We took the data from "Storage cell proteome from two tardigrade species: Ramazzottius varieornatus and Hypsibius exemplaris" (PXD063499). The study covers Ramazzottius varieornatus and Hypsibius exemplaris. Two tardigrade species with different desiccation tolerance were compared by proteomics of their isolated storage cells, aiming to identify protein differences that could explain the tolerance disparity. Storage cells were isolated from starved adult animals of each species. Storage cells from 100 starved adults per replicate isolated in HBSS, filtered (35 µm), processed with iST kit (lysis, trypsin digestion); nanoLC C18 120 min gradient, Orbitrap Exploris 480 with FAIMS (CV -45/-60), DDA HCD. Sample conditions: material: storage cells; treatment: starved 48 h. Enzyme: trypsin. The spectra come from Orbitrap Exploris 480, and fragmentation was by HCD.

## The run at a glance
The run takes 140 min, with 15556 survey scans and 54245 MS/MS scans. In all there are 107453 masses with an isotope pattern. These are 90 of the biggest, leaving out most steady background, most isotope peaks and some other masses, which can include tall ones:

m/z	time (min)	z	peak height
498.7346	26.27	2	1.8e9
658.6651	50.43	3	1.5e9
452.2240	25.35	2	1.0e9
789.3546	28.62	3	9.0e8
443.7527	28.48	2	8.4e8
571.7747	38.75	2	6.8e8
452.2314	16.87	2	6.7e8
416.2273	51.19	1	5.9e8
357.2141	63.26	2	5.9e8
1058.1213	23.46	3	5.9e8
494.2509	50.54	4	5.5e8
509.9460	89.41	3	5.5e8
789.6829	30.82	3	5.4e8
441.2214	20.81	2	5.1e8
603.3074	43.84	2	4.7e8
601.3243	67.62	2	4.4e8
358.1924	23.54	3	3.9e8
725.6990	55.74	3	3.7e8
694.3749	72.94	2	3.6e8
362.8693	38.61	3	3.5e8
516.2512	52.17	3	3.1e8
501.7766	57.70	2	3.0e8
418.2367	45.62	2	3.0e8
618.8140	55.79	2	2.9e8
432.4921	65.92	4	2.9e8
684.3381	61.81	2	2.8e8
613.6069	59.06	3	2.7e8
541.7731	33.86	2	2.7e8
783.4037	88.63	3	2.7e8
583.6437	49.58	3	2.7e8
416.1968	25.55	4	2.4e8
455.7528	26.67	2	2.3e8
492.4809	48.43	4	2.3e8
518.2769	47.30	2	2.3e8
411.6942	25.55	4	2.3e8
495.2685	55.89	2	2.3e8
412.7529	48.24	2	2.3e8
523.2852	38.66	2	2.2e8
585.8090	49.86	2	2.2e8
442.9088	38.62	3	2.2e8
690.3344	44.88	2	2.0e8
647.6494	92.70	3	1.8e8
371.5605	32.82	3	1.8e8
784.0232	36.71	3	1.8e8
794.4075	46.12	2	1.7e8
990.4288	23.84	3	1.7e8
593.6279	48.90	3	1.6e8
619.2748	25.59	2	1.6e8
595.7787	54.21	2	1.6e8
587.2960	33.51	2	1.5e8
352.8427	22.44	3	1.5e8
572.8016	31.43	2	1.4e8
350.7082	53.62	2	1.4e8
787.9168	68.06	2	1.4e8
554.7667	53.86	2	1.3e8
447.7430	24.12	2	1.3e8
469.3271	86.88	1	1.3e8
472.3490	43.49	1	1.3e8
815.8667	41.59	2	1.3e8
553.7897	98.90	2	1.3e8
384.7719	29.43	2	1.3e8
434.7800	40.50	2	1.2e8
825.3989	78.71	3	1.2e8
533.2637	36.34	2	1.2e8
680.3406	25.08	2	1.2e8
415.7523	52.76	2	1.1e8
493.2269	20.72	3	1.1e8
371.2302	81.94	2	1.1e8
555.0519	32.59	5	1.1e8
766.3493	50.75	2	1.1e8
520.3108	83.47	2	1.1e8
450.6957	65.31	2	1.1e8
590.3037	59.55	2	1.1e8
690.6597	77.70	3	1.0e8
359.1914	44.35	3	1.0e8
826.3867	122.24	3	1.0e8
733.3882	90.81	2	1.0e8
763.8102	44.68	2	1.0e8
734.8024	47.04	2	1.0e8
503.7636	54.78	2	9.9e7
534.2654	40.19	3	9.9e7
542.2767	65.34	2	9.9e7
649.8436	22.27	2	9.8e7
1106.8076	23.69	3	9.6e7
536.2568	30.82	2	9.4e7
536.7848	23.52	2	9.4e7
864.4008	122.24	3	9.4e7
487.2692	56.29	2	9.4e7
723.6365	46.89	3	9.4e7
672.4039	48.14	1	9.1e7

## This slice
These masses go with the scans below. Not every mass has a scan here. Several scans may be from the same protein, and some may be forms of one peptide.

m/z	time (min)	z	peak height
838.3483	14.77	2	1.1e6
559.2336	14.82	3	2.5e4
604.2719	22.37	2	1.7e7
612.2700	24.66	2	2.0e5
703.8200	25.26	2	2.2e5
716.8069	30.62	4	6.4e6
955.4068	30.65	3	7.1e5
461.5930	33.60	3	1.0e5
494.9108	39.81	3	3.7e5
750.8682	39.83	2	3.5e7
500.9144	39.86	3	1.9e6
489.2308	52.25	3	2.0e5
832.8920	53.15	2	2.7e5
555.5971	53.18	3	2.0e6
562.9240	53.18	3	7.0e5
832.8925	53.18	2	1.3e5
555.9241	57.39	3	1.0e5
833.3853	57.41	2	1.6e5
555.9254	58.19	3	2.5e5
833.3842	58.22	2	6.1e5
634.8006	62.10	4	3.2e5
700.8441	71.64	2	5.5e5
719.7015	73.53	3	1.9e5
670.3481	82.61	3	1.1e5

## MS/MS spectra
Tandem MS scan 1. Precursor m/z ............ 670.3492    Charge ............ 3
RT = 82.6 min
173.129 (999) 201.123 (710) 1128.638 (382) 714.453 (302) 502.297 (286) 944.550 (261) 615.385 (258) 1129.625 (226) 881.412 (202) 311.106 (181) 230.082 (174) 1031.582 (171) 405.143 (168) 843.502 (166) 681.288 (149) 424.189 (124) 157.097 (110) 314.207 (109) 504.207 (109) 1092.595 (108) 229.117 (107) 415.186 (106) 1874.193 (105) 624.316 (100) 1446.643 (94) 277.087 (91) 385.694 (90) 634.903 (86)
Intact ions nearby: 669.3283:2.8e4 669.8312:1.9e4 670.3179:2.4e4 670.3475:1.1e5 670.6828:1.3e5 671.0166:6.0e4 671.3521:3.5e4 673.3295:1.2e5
Fragment annotation:
502.297: y4
615.385: y5 +I
714.453: y6 +V
843.502: y7 +E
944.550: y8 +T
1031.582: y9 +S
1128.638: y10 +P
201.123: b2 +TV
314.207: b3 +I
624.316: b5 +YM(ox)
881.412: b7 +EQ
173.129: a2
229.117: int. EV
277.087: int. M(ox)E
311.106: int. YM(ox)
405.143: int. M(ox)EQ
415.186: int. PSTE
424.189: int. IYM(ox)
Interpretation: TVIYM(ox)EQPSTEVINQLK
Match probability: 0.99
From: long-chain-fatty-acid--CoA ligase (RvY_07295-1, A0A1D1V6L9)

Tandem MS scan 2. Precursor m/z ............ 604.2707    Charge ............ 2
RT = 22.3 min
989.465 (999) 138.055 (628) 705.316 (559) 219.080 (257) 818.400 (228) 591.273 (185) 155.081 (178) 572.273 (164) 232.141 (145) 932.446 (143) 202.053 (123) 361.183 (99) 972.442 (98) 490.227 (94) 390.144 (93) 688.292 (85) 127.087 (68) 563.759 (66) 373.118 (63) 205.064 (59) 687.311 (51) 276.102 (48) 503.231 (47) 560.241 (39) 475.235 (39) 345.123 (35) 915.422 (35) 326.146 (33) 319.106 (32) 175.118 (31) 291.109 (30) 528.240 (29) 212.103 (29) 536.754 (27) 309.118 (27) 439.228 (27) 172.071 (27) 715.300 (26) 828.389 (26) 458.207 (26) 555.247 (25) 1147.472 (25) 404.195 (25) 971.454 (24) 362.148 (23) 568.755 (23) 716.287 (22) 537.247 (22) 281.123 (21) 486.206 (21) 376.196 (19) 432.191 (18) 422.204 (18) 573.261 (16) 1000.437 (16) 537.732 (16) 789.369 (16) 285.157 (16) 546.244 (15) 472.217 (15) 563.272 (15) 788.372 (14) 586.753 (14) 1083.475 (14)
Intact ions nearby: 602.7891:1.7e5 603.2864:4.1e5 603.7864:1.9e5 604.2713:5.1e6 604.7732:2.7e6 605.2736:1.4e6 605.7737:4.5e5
Fragment annotation:
175.118: y1 +R
232.141: y2 +G
361.183: y3 +E
490.227: y4 +E
591.273: y5 +T
705.316: y6 +N
818.400: y7 +I
932.446: y8 +N
989.465: y9 +G
568.755: y10++ +M(ox)
219.080: b2 +AM(ox)
276.102: b3 +G
390.144: b4 +N
503.231: b5 +I
472.217: y4-H2O
573.261: y5-H2O
687.311: y6-H2O
688.292: y6-NH3
915.422: y8-NH3
971.454: y9-H2O
972.442: y9-NH3
536.754: y10-CH4SO++
560.241: y10-NH3++
155.081: b2-CH4SO
212.103: b3-CH4SO
326.146: b4-CH4SO
373.118: b4-NH3
439.228: b5-CH4SO
486.206: b5-NH3
362.148: a4
475.235: a5
572.273: precursor-CH4SO++
172.071: int. GN
205.064: int. M(ox)G
285.157: int. GNI
319.106: int. M(ox)GN
432.191: int. M(ox)GNI
Interpretation: AM(ox)GNINTEEGR
Match probability: 0.99
From: Uncharacterized protein (RvY_14284-1, A0A1D1VQT6)

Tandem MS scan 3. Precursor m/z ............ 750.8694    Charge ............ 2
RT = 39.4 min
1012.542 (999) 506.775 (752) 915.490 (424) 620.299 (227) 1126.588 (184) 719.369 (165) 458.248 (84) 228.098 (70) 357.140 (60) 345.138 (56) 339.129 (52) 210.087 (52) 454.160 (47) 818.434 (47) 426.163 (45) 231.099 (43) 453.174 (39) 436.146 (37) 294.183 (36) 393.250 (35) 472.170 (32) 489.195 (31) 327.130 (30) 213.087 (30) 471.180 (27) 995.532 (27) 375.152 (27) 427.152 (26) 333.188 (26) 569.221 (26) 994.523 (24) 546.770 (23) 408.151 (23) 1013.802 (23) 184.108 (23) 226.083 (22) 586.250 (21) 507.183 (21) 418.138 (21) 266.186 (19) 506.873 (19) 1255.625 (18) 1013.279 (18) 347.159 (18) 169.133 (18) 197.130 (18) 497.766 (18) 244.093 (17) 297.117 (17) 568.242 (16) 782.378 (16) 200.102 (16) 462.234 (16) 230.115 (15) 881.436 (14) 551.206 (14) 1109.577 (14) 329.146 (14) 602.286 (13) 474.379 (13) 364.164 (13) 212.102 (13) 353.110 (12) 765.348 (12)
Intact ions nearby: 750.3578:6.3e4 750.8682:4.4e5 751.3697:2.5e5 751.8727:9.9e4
Fragment annotation:
333.188: y3 +ASR
462.234: y4 +E
620.299: y6 +GT
719.369: y7 +V
818.434: y8 +V
915.490: y9 +P
458.248: y9++
1012.542: y10 +P
506.775: y10++
1126.588: y11 +N
1255.625: y12 +E
375.152: b4
489.195: b5 +N
586.250: b6 +P
881.436: b9 +PVV
602.286: y6-H2O
994.523: y10-H2O
497.766: y10-H2O++
228.098: b3-H2O
357.140: b4-H2O
471.180: b5-H2O
472.170: b5-NH3
568.242: b6-H2O
569.221: b6-NH3
765.348: b8-NH3
347.159: a4
169.133: int. PV-CO
184.108: int. NP-CO
197.130: int. PV
212.102: int. NP
213.087: int. TE-H2O
226.083: int. EN-H2O
231.099: int. TE
244.093: int. EN
294.183: int. PPV
327.130: int. TEN-H2O
345.138: int. TEN
393.250: int. PPVV
995.532: y10-H2O 13C
Interpretation: GSTENPPVVGTEASR
Match probability: 0.99
From: Uncharacterized protein (RvY_14284-1, A0A1D1VQT6)

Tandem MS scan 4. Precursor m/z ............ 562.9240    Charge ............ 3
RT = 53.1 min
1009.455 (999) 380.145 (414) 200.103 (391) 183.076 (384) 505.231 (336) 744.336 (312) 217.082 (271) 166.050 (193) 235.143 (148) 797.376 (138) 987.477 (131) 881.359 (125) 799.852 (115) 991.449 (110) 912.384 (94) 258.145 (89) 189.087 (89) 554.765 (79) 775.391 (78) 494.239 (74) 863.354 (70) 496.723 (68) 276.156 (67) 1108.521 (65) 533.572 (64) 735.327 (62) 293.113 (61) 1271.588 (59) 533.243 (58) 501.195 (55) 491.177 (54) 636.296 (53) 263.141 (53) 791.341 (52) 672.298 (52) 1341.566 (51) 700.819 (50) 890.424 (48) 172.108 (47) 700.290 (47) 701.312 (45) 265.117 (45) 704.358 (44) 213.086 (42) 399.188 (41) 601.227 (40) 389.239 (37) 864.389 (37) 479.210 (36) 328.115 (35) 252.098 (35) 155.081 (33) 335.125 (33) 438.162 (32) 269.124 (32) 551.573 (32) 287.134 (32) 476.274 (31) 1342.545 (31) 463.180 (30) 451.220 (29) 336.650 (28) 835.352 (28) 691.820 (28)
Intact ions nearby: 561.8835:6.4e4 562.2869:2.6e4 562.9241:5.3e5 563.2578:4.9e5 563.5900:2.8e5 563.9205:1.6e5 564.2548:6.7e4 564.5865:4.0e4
Fragment annotation: no assignments
Interpretation: no confident match

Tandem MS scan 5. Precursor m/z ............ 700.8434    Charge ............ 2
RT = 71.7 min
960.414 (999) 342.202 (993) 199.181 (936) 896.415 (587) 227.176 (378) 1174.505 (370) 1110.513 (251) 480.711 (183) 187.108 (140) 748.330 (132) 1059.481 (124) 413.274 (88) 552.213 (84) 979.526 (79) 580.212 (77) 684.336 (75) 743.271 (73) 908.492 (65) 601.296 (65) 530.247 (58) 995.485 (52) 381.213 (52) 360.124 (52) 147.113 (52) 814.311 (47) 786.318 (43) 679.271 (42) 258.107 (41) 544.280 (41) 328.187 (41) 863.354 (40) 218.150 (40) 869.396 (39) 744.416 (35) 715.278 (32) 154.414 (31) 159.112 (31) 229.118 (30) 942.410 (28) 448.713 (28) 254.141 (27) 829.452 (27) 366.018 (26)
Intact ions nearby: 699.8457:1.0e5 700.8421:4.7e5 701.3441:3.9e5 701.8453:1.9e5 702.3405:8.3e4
Fragment annotation:
147.113: y1 +K
218.150: y2 +A
381.213: y3 +Y
544.280: y4 +Y
601.296: y5 +G
748.330: y6 +M(ox)
863.354: y7 +D
960.414: y8 +P
480.711: y8++
1059.481: y9 +V
530.247: y9++
1174.505: y10 +D
227.176: b2 +LI
342.202: b3 +D
684.336: y6-CH4SO
896.415: y8-CH4SO
942.410: y8-H2O
448.713: y8-CH4SO++
995.485: y9-CH4SO
1110.513: y10-CH4SO
199.181: a2
229.118: int. ID
328.187: int. IDV
360.124: int. PDM(ox)
580.212: int. PDM(ox)GY
743.271: int. PDM(ox)GYY
Interpretation: LIDVPDM(ox)GYYAK
Match probability: 0.99
From: long-chain-fatty-acid--CoA ligase (RvY_07295-1, A0A1D1V6L9)

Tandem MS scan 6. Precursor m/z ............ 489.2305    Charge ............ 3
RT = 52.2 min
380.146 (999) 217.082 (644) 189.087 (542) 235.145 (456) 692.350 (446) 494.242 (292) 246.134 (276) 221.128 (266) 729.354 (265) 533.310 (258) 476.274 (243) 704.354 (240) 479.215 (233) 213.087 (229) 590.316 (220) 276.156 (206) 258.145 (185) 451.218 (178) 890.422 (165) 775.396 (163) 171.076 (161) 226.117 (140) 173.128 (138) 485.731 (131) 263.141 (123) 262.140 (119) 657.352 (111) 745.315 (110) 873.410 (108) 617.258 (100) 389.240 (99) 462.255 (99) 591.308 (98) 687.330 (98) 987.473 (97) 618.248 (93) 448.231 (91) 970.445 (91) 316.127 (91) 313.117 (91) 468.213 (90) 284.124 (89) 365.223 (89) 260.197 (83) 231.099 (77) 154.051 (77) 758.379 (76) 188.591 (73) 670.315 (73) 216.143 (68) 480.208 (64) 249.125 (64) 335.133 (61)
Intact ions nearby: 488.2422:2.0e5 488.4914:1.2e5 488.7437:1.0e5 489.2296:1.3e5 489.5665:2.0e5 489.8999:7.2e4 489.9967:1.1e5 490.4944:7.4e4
Fragment annotation:
276.156: y2 +EK
389.240: y3 +L
476.274: y4 +S
590.316: y5 +N
704.354: y6 +N
775.396: y7 +A
890.422: y8 +D
987.473: y9 +P
494.242: y9++
217.082: b2 +SE
380.146: b3 +Y
479.215: b4 +V
258.145: y2-H2O
687.330: y6-NH3
970.445: y9-NH3
485.731: y9-NH3++
189.087: a2
451.218: a4
213.087: int. PD
235.145: int. YV-CO
263.141: int. YV
284.124: int. PDA
316.127: int. NNS
Interpretation: SEYVPDANNSLEK
Match probability: 0.99
From: Uncharacterized protein (RvY_14284-1, A0A1D1VQT6)

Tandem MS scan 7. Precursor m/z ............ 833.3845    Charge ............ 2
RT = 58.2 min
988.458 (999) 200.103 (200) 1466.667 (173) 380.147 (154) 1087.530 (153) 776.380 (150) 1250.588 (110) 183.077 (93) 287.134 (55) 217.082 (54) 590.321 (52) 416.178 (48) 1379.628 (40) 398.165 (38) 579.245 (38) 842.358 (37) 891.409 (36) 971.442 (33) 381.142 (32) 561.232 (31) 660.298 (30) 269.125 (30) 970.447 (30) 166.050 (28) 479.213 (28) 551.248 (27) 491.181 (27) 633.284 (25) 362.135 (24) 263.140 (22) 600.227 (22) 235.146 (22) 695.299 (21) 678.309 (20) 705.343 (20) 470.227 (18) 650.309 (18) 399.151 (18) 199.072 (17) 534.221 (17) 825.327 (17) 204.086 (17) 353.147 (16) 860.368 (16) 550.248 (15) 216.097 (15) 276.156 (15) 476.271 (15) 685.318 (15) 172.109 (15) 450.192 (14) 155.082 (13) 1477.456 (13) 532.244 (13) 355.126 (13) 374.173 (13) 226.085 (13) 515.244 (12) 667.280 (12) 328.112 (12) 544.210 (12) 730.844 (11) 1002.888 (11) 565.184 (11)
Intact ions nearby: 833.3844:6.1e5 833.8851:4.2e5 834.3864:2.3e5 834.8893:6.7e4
Relative to scan 6, the neutral mass is about 200.08 Da heavier. The peaks in common include scan 6's y2, y4 and y5.
Fragment annotation:
276.156: y2 +EK
476.271: y4 +SL
590.321: y5 +N
705.343: y6 +N(deam)
776.380: y7 +A
891.409: y8 +D
988.458: y9 +P
1087.530: y10 +V
1250.588: y11 +Y
1379.628: y12 +E
1466.667: y13 +S
200.103: b2 +AQ
287.134: b3 +S
416.178: b4 +E
579.245: b5 +Y
678.309: b6 +V
970.447: y9-H2O
971.442: y9-NH3
183.077: b2-NH3
269.125: b3-H2O
398.165: b4-H2O
399.151: b4-NH3
561.232: b5-H2O
660.298: b6-H2O
172.109: a2
551.248: a5
199.072: int. SE-H2O
216.097: int. QS
217.082: int. SE
235.146: int. YV-CO
263.140: int. YV
362.135: int. SEY-H2O
380.147: int. SEY
479.213: int. SEYV
600.227: int. PDAN(deam)NS
Interpretation: AQSEYVPDAN(deam)NSLEK
Match probability: 0.95
Other contenders: AQSEYVPDANN(deam)SLEK (0.05)
The peaks do not settle the modification site.
From: Uncharacterized protein (RvY_14284-1, A0A1D1VQT6)

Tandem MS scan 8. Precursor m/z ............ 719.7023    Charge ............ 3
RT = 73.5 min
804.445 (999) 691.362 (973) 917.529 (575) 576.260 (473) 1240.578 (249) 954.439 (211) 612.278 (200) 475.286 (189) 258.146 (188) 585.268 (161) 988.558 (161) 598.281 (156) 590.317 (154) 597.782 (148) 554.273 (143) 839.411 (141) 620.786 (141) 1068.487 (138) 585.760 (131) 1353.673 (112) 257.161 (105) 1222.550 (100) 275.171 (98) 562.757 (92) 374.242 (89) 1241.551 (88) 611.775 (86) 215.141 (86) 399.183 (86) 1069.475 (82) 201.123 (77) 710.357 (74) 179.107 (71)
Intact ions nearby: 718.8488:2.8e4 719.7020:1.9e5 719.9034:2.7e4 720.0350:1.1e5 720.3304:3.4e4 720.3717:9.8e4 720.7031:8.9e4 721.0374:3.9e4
Fragment annotation:
275.171: y2 +QK
374.242: y3 +V
475.286: y4 +T
590.317: y5 +D
691.362: y6 +T
804.445: y7 +I
917.529: y8 +L
988.558: y9 +A
554.273: b5
710.357: b7 +GV
839.411: b8 +E
954.439: b9 +D
1068.487: b10 +N
585.268: b11++ +T
1240.578: b12 +A
620.786: b12++
1353.673: b13 +L
257.161: y2-H2O
258.146: y2-NH3
576.260: b11-H2O++
1222.550: b12-H2O
611.775: b12-H2O++
612.278: b12-NH3++
201.123: int. TV
215.141: int. IT
Interpretation: GVM(ox)LHGVEDNTALITDTVQK
Match probability: 0.99
From: Aldehyde dehydrogenase (RvY_18344, A0A1D1W5X1)

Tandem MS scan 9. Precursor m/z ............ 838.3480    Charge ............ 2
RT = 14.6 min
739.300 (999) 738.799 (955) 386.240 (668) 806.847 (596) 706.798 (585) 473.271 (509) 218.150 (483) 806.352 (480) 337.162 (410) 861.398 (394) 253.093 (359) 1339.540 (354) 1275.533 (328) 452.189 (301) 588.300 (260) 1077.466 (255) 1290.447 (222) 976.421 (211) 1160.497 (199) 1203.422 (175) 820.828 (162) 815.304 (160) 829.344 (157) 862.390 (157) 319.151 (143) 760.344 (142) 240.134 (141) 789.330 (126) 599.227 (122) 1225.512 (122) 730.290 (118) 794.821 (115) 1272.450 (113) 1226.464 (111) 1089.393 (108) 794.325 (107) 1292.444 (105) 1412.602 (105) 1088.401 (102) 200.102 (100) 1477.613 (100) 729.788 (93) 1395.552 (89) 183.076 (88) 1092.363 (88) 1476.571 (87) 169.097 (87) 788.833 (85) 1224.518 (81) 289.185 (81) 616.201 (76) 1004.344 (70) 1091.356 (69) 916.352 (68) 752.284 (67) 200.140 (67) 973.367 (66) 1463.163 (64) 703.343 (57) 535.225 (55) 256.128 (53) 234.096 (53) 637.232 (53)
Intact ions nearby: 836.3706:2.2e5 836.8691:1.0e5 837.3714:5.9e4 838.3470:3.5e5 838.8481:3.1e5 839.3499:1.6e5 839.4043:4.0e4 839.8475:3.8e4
Fragment annotation:
218.150: y2 +AK
289.185: y3 +A
386.240: y4 +P
473.271: y5 +S
588.300: y6 +D
760.344: y8 +GD
861.398: y9 +T
976.421: y10 +D
1077.466: y11 +T
1224.518: y12 +M(ox)
1339.540: y13 +D
1476.571: y14 +H
738.799: y14++
200.102: b2 +AQ
337.162: b3 +H
452.189: b4 +D
599.227: b5 +M(ox)
815.304: b7 +TD
916.352: b8 +T
973.367: b9 +G
1088.401: b10 +D
1203.422: b11 +D
1290.447: b12 +S
729.788: b14++ +PA
200.140: y2-H2O
1275.533: y13-CH4SO
1412.602: y14-CH4SO
706.798: y14-CH4SO++
730.290: y14-NH3++
794.325: y15-NH3++
183.076: b2-NH3
319.151: b3-H2O
535.225: b5-CH4SO
1226.464: b12-CH4SO
1272.450: b12-H2O
806.352: precursor-CH4SO++
829.344: precursor-H2O++
169.097: int. PA
240.134: int. PAA
253.093: int. HD
256.128: int. SPA
739.300: y14++ 13C
794.821: y15-NH3++ 13C
806.847: precursor-CH4SO++ 13C
1225.512: y12 13C
Interpretation: AQHDM(ox)TDTGDDSPAAK
Match probability: 0.99
From: Uncharacterized protein (RvY_14284-1, A0A1D1VQT6)

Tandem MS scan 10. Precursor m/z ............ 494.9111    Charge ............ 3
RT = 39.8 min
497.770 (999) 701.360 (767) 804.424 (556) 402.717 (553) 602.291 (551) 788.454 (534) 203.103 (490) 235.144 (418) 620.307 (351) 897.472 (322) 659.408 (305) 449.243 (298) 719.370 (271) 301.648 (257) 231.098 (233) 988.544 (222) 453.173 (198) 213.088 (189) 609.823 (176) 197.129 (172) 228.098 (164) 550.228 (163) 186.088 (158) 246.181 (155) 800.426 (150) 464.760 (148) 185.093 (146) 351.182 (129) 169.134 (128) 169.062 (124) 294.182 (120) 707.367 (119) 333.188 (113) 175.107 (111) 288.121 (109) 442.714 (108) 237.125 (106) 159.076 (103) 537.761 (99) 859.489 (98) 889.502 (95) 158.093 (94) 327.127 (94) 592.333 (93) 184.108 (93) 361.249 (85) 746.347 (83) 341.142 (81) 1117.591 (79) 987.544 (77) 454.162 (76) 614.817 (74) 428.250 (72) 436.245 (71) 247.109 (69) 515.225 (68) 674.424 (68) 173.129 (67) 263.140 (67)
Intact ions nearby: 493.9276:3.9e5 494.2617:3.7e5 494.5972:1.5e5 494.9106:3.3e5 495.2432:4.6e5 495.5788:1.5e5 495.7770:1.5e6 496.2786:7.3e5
Fragment annotation: no assignments
Interpretation: no peptide assigned

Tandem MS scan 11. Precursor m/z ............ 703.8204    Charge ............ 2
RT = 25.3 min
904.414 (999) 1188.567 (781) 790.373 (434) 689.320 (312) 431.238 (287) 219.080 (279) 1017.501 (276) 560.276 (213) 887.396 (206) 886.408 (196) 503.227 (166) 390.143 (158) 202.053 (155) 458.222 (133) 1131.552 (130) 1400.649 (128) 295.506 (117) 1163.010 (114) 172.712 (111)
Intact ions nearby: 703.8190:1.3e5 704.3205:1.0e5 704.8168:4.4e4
Against scan 2, the neutral mass is about 199.10 Da heavier. Shared peaks include scan 2's b2, b4 and b5. Moved by the same mass: that scan's y2 to 431.238 (y4 here), y3 to 560.276 (y5 here), y4 to 689.320 (y6 here), y5 to 790.373 (y7 here), y6 to 904.414 (y8 here).
Fragment annotation:
431.238: y4
560.276: y5 +E
689.320: y6 +E
790.373: y7 +T
904.414: y8 +N
1017.501: y9 +I
1131.552: y10 +N
1188.567: y11 +G
219.080: b2 +AM(ox)
390.143: b4 +GN
503.227: b5 +I
886.408: y8-H2O
887.396: y8-NH3
Interpretation: AM(ox)GNINTEEGRAQ
Match probability: 0.99
From: Uncharacterized protein (RvY_14284-1, A0A1D1VQT6)

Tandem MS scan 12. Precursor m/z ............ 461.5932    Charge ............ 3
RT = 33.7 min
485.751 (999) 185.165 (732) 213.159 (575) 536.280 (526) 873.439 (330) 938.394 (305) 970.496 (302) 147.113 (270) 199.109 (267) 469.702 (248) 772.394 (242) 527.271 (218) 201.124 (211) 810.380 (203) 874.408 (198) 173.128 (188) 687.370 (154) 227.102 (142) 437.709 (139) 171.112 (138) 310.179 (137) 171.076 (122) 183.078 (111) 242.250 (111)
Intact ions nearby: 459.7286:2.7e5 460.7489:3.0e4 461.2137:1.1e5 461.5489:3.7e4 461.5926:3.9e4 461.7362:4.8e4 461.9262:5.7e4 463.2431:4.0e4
Fragment annotation:
772.394: y7
873.439: y8 +T
970.496: y9 +P
485.751: y9++
536.280: y10++ +T
213.159: b2 +VL
527.271: y10-H2O++
185.165: a2
171.112: int. TP-CO
173.128: int. VT-CO
199.109: int. TP
201.124: int. VT
Interpretation: VLVTPTGEEGKPR
Match probability: 0.90
From: Neuroglian (RvY_05655-1, A0A1D1V5J6)

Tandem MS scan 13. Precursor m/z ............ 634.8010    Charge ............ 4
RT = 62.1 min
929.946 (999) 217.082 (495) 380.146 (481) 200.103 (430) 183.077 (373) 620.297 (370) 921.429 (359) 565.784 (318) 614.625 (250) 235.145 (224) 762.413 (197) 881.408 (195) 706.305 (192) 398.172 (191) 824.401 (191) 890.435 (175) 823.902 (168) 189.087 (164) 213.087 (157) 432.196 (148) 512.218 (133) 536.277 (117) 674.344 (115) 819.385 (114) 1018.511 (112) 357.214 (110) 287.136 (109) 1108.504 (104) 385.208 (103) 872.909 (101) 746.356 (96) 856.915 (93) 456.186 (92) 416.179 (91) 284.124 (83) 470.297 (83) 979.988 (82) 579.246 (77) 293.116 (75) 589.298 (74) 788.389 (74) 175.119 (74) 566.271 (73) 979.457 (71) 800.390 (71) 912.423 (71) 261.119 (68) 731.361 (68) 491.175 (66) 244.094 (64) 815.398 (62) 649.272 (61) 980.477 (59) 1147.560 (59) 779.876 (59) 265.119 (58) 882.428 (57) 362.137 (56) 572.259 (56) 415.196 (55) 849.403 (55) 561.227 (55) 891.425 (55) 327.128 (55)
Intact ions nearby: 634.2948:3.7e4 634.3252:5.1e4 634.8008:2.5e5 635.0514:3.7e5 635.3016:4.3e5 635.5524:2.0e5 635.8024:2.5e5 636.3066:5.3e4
Against scan 7, this peptide measures about 870.42 Da heavier. Shared peaks include that scan's b2, b3, b4 and b5.
Fragment annotation:
261.119: y2 +NQ
398.172: y3 +H
512.218: y4 +N
649.272: y5 +H
706.305: y6 +G
819.385: y7 +L
890.435: y8 +A
1018.511: y9 +K
1147.560: y10 +E
674.344: y12++ +SL
731.361: y13++ +N
788.389: y14++ +N
881.408: y16++ +DA
929.946: y17++ +P
620.297: y17+++
200.103: b2 +AQ
287.136: b3 +S
416.179: b4 +E
579.246: b5 +Y
823.902: b15++
244.094: y2-NH3
779.876: y14-NH3++
815.398: y15-NH3++
872.909: y16-NH3++
921.429: y17-NH3++
183.077: b2-NH3
561.227: b5-H2O
189.087: int. SE-CO
213.087: int. PD
217.082: int. SE
265.119: int. EY-CO
284.124: int. PDA
293.116: int. EY
362.137: int. SEY-H2O
380.146: int. SEY
824.401: b15++ 13C
Interpretation: AQSEYVPDANNSLEKALGHNHNQ
Match probability: 0.99
From: Uncharacterized protein (RvY_14284-1, A0A1D1VQT6)

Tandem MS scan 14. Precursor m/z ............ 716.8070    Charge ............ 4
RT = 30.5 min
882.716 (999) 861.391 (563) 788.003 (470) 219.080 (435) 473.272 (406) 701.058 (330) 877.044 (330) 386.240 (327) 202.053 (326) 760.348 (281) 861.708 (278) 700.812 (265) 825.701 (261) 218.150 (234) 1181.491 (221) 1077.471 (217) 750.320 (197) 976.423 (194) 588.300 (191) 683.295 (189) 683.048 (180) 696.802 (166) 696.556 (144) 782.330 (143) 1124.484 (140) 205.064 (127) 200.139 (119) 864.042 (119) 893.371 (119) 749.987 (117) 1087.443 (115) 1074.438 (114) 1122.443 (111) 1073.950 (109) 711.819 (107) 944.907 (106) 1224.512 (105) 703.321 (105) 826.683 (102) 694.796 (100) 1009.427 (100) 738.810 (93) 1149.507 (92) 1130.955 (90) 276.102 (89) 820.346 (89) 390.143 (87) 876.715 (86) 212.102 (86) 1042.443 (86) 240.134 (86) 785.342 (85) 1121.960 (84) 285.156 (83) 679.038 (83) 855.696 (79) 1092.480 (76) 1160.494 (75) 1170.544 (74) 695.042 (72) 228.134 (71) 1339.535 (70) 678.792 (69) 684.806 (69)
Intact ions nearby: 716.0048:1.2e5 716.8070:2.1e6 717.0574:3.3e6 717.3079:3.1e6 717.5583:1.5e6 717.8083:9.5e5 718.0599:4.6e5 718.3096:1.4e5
Relative to scan 9, the neutral mass is about 1188.52 Da heavier. Recurring here: scan 9's y5, y6, y8, y9, y11, y12, y13 and y14++.
Fragment annotation:
218.150: y2 +AK
386.240: y4 +PA
473.272: y5 +S
588.300: y6 +D
703.321: y7 +D
760.348: y8 +G
861.391: y9 +T
1077.471: y11 +TD
1224.512: y12 +M(ox)
1339.535: y13 +D
738.810: y14++ +H
1009.427: y19++
1073.950: y20++ +E
1124.484: y21++ +T
749.987: y21+++
1181.491: y22++ +N
788.003: y22+++
825.701: y23+++ +I
882.716: y25+++ +GN
219.080: b2 +AM(ox)
276.102: b3 +G
390.143: b4 +N
944.907: b17++
200.139: y2-H2O
228.134: y5-H2O++
1092.480: y21-CH4SO++
212.102: b3-CH4SO
700.812: precursor-CH4SO++++
205.064: int. M(ox)G
240.134: int. PAA
285.156: int. GNI
701.058: precursor-CH4SO++++ 13C
750.320: y21+++ 13C
Interpretation: AM(ox)GNINTEEGRAQHDM(ox)TDTGDDSPAAK
Match probability: 0.99
From: Uncharacterized protein (RvY_14284-1, A0A1D1VQT6)

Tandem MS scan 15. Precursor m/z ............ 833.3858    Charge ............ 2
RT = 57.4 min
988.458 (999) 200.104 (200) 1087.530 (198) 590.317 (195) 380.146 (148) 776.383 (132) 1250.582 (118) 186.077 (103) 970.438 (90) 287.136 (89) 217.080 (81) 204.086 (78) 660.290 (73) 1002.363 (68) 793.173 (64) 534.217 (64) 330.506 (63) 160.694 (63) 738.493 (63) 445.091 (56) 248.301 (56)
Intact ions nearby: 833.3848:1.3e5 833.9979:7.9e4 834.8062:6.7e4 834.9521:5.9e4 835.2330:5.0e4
The same precursor as scan 7. Recurring here: that scan's b2, b3, y5, y7, y9, y10 and y11.
Fragment annotation:
590.317: y5
776.383: y7 +AN(deam)
988.458: y9 +PD
1087.530: y10 +V
1250.582: y11 +Y
200.104: b2 +AQ
287.136: b3 +S
217.080: int. SE
380.146: int. SEY
Interpretation: AQSEYVPDAN(deam)NSLEK
Match probability: 0.95
From: Uncharacterized protein (RvY_14284-1, A0A1D1VQT6)

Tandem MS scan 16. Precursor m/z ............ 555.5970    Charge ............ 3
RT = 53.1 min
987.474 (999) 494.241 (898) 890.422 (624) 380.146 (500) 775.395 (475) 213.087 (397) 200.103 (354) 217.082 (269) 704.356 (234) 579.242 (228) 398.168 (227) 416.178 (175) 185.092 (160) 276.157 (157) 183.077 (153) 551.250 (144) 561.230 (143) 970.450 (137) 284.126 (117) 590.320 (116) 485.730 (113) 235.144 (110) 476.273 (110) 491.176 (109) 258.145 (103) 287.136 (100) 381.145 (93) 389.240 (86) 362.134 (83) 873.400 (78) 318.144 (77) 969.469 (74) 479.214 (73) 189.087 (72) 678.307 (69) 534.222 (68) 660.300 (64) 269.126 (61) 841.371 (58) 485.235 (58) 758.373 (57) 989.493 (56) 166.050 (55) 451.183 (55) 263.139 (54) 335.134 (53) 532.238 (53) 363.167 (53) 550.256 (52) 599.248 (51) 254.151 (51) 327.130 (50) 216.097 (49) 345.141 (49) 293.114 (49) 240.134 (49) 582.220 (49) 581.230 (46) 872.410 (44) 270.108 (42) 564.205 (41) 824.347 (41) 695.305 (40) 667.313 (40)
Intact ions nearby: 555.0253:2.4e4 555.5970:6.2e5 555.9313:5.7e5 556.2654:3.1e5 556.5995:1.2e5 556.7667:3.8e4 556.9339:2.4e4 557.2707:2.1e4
Against scan 7, the neutral mass is about 0.99 Da lighter. The peaks in common include that scan's b2, b3, b4, b5, b6, y2, y4 and y5. Shifted by that mass: scan 7's y6 to 704.356, y7 to 775.395, y8 to 890.422, y9 to 987.474.
Fragment annotation:
276.157: y2 +EK
389.240: y3 +L
476.273: y4 +S
590.320: y5 +N
704.356: y6 +N
775.395: y7 +A
890.422: y8 +D
987.474: y9 +P
494.241: y9++
200.103: b2 +AQ
287.136: b3 +S
416.178: b4 +E
579.242: b5 +Y
678.307: b6 +V
258.145: y2-H2O
758.373: y7-NH3
872.410: y8-H2O
873.400: y8-NH3
969.469: y9-H2O
970.450: y9-NH3
485.235: y9-H2O++
485.730: y9-NH3++
183.077: b2-NH3
269.126: b3-H2O
270.108: b3-NH3
398.168: b4-H2O
561.230: b5-H2O
660.300: b6-H2O
551.250: a5
185.092: int. PD-CO
189.087: int. SE-CO
213.087: int. PD
216.097: int. QS
217.082: int. SE
235.144: int. YV-CO
263.139: int. YV
284.126: int. PDA
293.114: int. EY
327.130: int. QSE-H2O
345.141: int. QSE
362.134: int. SEY-H2O
380.146: int. SEY
479.214: int. SEYV
Interpretation: AQSEYVPDANNSLEK
Match probability: 0.99
From: Uncharacterized protein (RvY_14284-1, A0A1D1VQT6)

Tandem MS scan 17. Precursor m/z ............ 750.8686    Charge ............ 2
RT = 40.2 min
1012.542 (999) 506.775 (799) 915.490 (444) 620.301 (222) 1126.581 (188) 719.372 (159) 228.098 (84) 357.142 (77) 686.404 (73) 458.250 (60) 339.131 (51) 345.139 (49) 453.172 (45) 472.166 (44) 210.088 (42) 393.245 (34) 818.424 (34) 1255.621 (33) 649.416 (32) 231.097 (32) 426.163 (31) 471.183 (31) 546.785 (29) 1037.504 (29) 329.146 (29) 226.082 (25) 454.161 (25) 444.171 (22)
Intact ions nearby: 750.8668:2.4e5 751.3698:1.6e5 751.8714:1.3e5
The same precursor as scan 3. Recurring here: that scan's y7, y8, y9, y9++, y10, y10++, y11 and y12.
Fragment annotation:
620.301: y6
719.372: y7 +V
818.424: y8 +V
915.490: y9 +P
458.250: y9++
1012.542: y10 +P
506.775: y10++
1126.581: y11 +N
1255.621: y12 +E
228.098: b3-H2O
357.142: b4-H2O
471.183: b5-H2O
472.166: b5-NH3
231.097: int. TE
345.139: int. TEN
Interpretation: GSTENPPVVGTEASR
Match probability: 0.99
From: Uncharacterized protein (RvY_14284-1, A0A1D1VQT6)

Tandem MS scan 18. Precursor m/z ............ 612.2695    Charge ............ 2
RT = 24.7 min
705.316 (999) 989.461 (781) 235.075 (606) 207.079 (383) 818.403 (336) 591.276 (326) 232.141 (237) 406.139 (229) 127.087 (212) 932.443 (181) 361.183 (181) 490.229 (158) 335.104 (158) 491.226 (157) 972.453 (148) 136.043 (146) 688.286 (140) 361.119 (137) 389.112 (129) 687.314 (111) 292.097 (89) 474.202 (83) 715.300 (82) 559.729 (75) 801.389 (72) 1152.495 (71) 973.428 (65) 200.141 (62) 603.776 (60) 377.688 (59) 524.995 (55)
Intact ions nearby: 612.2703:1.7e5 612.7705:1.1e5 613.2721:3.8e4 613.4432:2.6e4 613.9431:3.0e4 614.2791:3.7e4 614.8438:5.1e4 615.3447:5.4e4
Compared with scan 2, the neutral mass is about 16.00 Da heavier. Shared peaks include scan 2's y2, y3, y4, y5, y6, y7, y8 and y9. Moved by the same mass: scan 2's b2 to 235.075, b3 to 292.097, b4 to 406.139.
Fragment annotation:
232.141: y2 +GR
361.183: y3 +E
490.229: y4 +E
591.276: y5 +T
705.316: y6 +N
818.403: y7 +I
932.443: y8 +N
989.461: y9 +G
1152.495: y10 +M(diox)
235.075: b2 +AM(diox)
292.097: b3 +G
406.139: b4 +N
688.286: y6-NH3
389.112: b4-NH3
207.079: a2
335.104: int. M(diox)GN
Interpretation: AM(diox)GNINTEEGR
Match probability: 0.90
From: Uncharacterized protein (RvY_14284-1, A0A1D1VQT6)

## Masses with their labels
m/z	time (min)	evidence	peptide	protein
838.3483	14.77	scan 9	AQHDM(ox)TDTGDDSPAAK	Uncharacterized protein (A0A1D1VQT6)
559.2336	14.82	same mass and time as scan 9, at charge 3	AQHDM(ox)TDTGDDSPAAK	Uncharacterized protein (A0A1D1VQT6)
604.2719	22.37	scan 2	AM(ox)GNINTEEGR	Uncharacterized protein (A0A1D1VQT6)
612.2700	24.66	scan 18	AM(diox)GNINTEEGR	Uncharacterized protein (A0A1D1VQT6)
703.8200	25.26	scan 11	AM(ox)GNINTEEGRAQ	Uncharacterized protein (A0A1D1VQT6)
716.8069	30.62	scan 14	AM(ox)GNINTEEGRAQHDM(ox)TDTGDDSPAAK	Uncharacterized protein (A0A1D1VQT6)
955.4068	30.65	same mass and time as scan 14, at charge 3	AM(ox)GNINTEEGRAQHDM(ox)TDTGDDSPAAK	Uncharacterized protein (A0A1D1VQT6)
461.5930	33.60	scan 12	VLVTPTGEEGKPR	Neuroglian (A0A1D1V5J6)
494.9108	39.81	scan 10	no label	-
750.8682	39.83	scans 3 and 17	GSTENPPVVGTEASR	Uncharacterized protein (A0A1D1VQT6)
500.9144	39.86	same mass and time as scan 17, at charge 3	GSTENPPVVGTEASR	Uncharacterized protein (A0A1D1VQT6)
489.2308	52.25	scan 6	SEYVPDANNSLEK	Uncharacterized protein (A0A1D1VQT6)
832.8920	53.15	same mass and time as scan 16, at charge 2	AQSEYVPDANNSLEK	Uncharacterized protein (A0A1D1VQT6)
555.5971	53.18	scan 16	AQSEYVPDANNSLEK	Uncharacterized protein (A0A1D1VQT6)
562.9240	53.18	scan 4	no label	-
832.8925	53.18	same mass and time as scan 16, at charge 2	AQSEYVPDANNSLEK	Uncharacterized protein (A0A1D1VQT6)
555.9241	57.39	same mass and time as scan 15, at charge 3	AQSEYVPDAN(deam)NSLEK	Uncharacterized protein (A0A1D1VQT6)
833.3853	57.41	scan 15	AQSEYVPDAN(deam)NSLEK	Uncharacterized protein (A0A1D1VQT6)
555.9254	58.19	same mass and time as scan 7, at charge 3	AQSEYVPDAN(deam)NSLEK (site uncertain)	Uncharacterized protein (A0A1D1VQT6)
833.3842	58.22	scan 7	AQSEYVPDAN(deam)NSLEK (site uncertain)	Uncharacterized protein (A0A1D1VQT6)
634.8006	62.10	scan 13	AQSEYVPDANNSLEKALGHNHNQ	Uncharacterized protein (A0A1D1VQT6)
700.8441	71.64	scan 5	LIDVPDM(ox)GYYAK	long-chain-fatty-acid--CoA ligase (A0A1D1V6L9)
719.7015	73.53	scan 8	GVM(ox)LHGVEDNTALITDTVQK	Aldehyde dehydrogenase (A0A1D1W5X1)
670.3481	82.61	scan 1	TVIYM(ox)EQPSTEVINQLK	long-chain-fatty-acid--CoA ligase (A0A1D1V6L9)

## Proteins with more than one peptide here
- Scans 1 and 5: 2 peptides of long-chain-fatty-acid--CoA ligase (RvY_07295-1, A0A1D1V6L9). These scans cover residues 219-235 and 487-498 of its 684 residues.
- Scans 2, 3, 6, 7, 9, 11, 13, 14, 15, 16, 17 and 18: 8 peptides of Uncharacterized protein (RvY_14284-1, A0A1D1VQT6). These scans cover residues 5-69 of its 69 residues.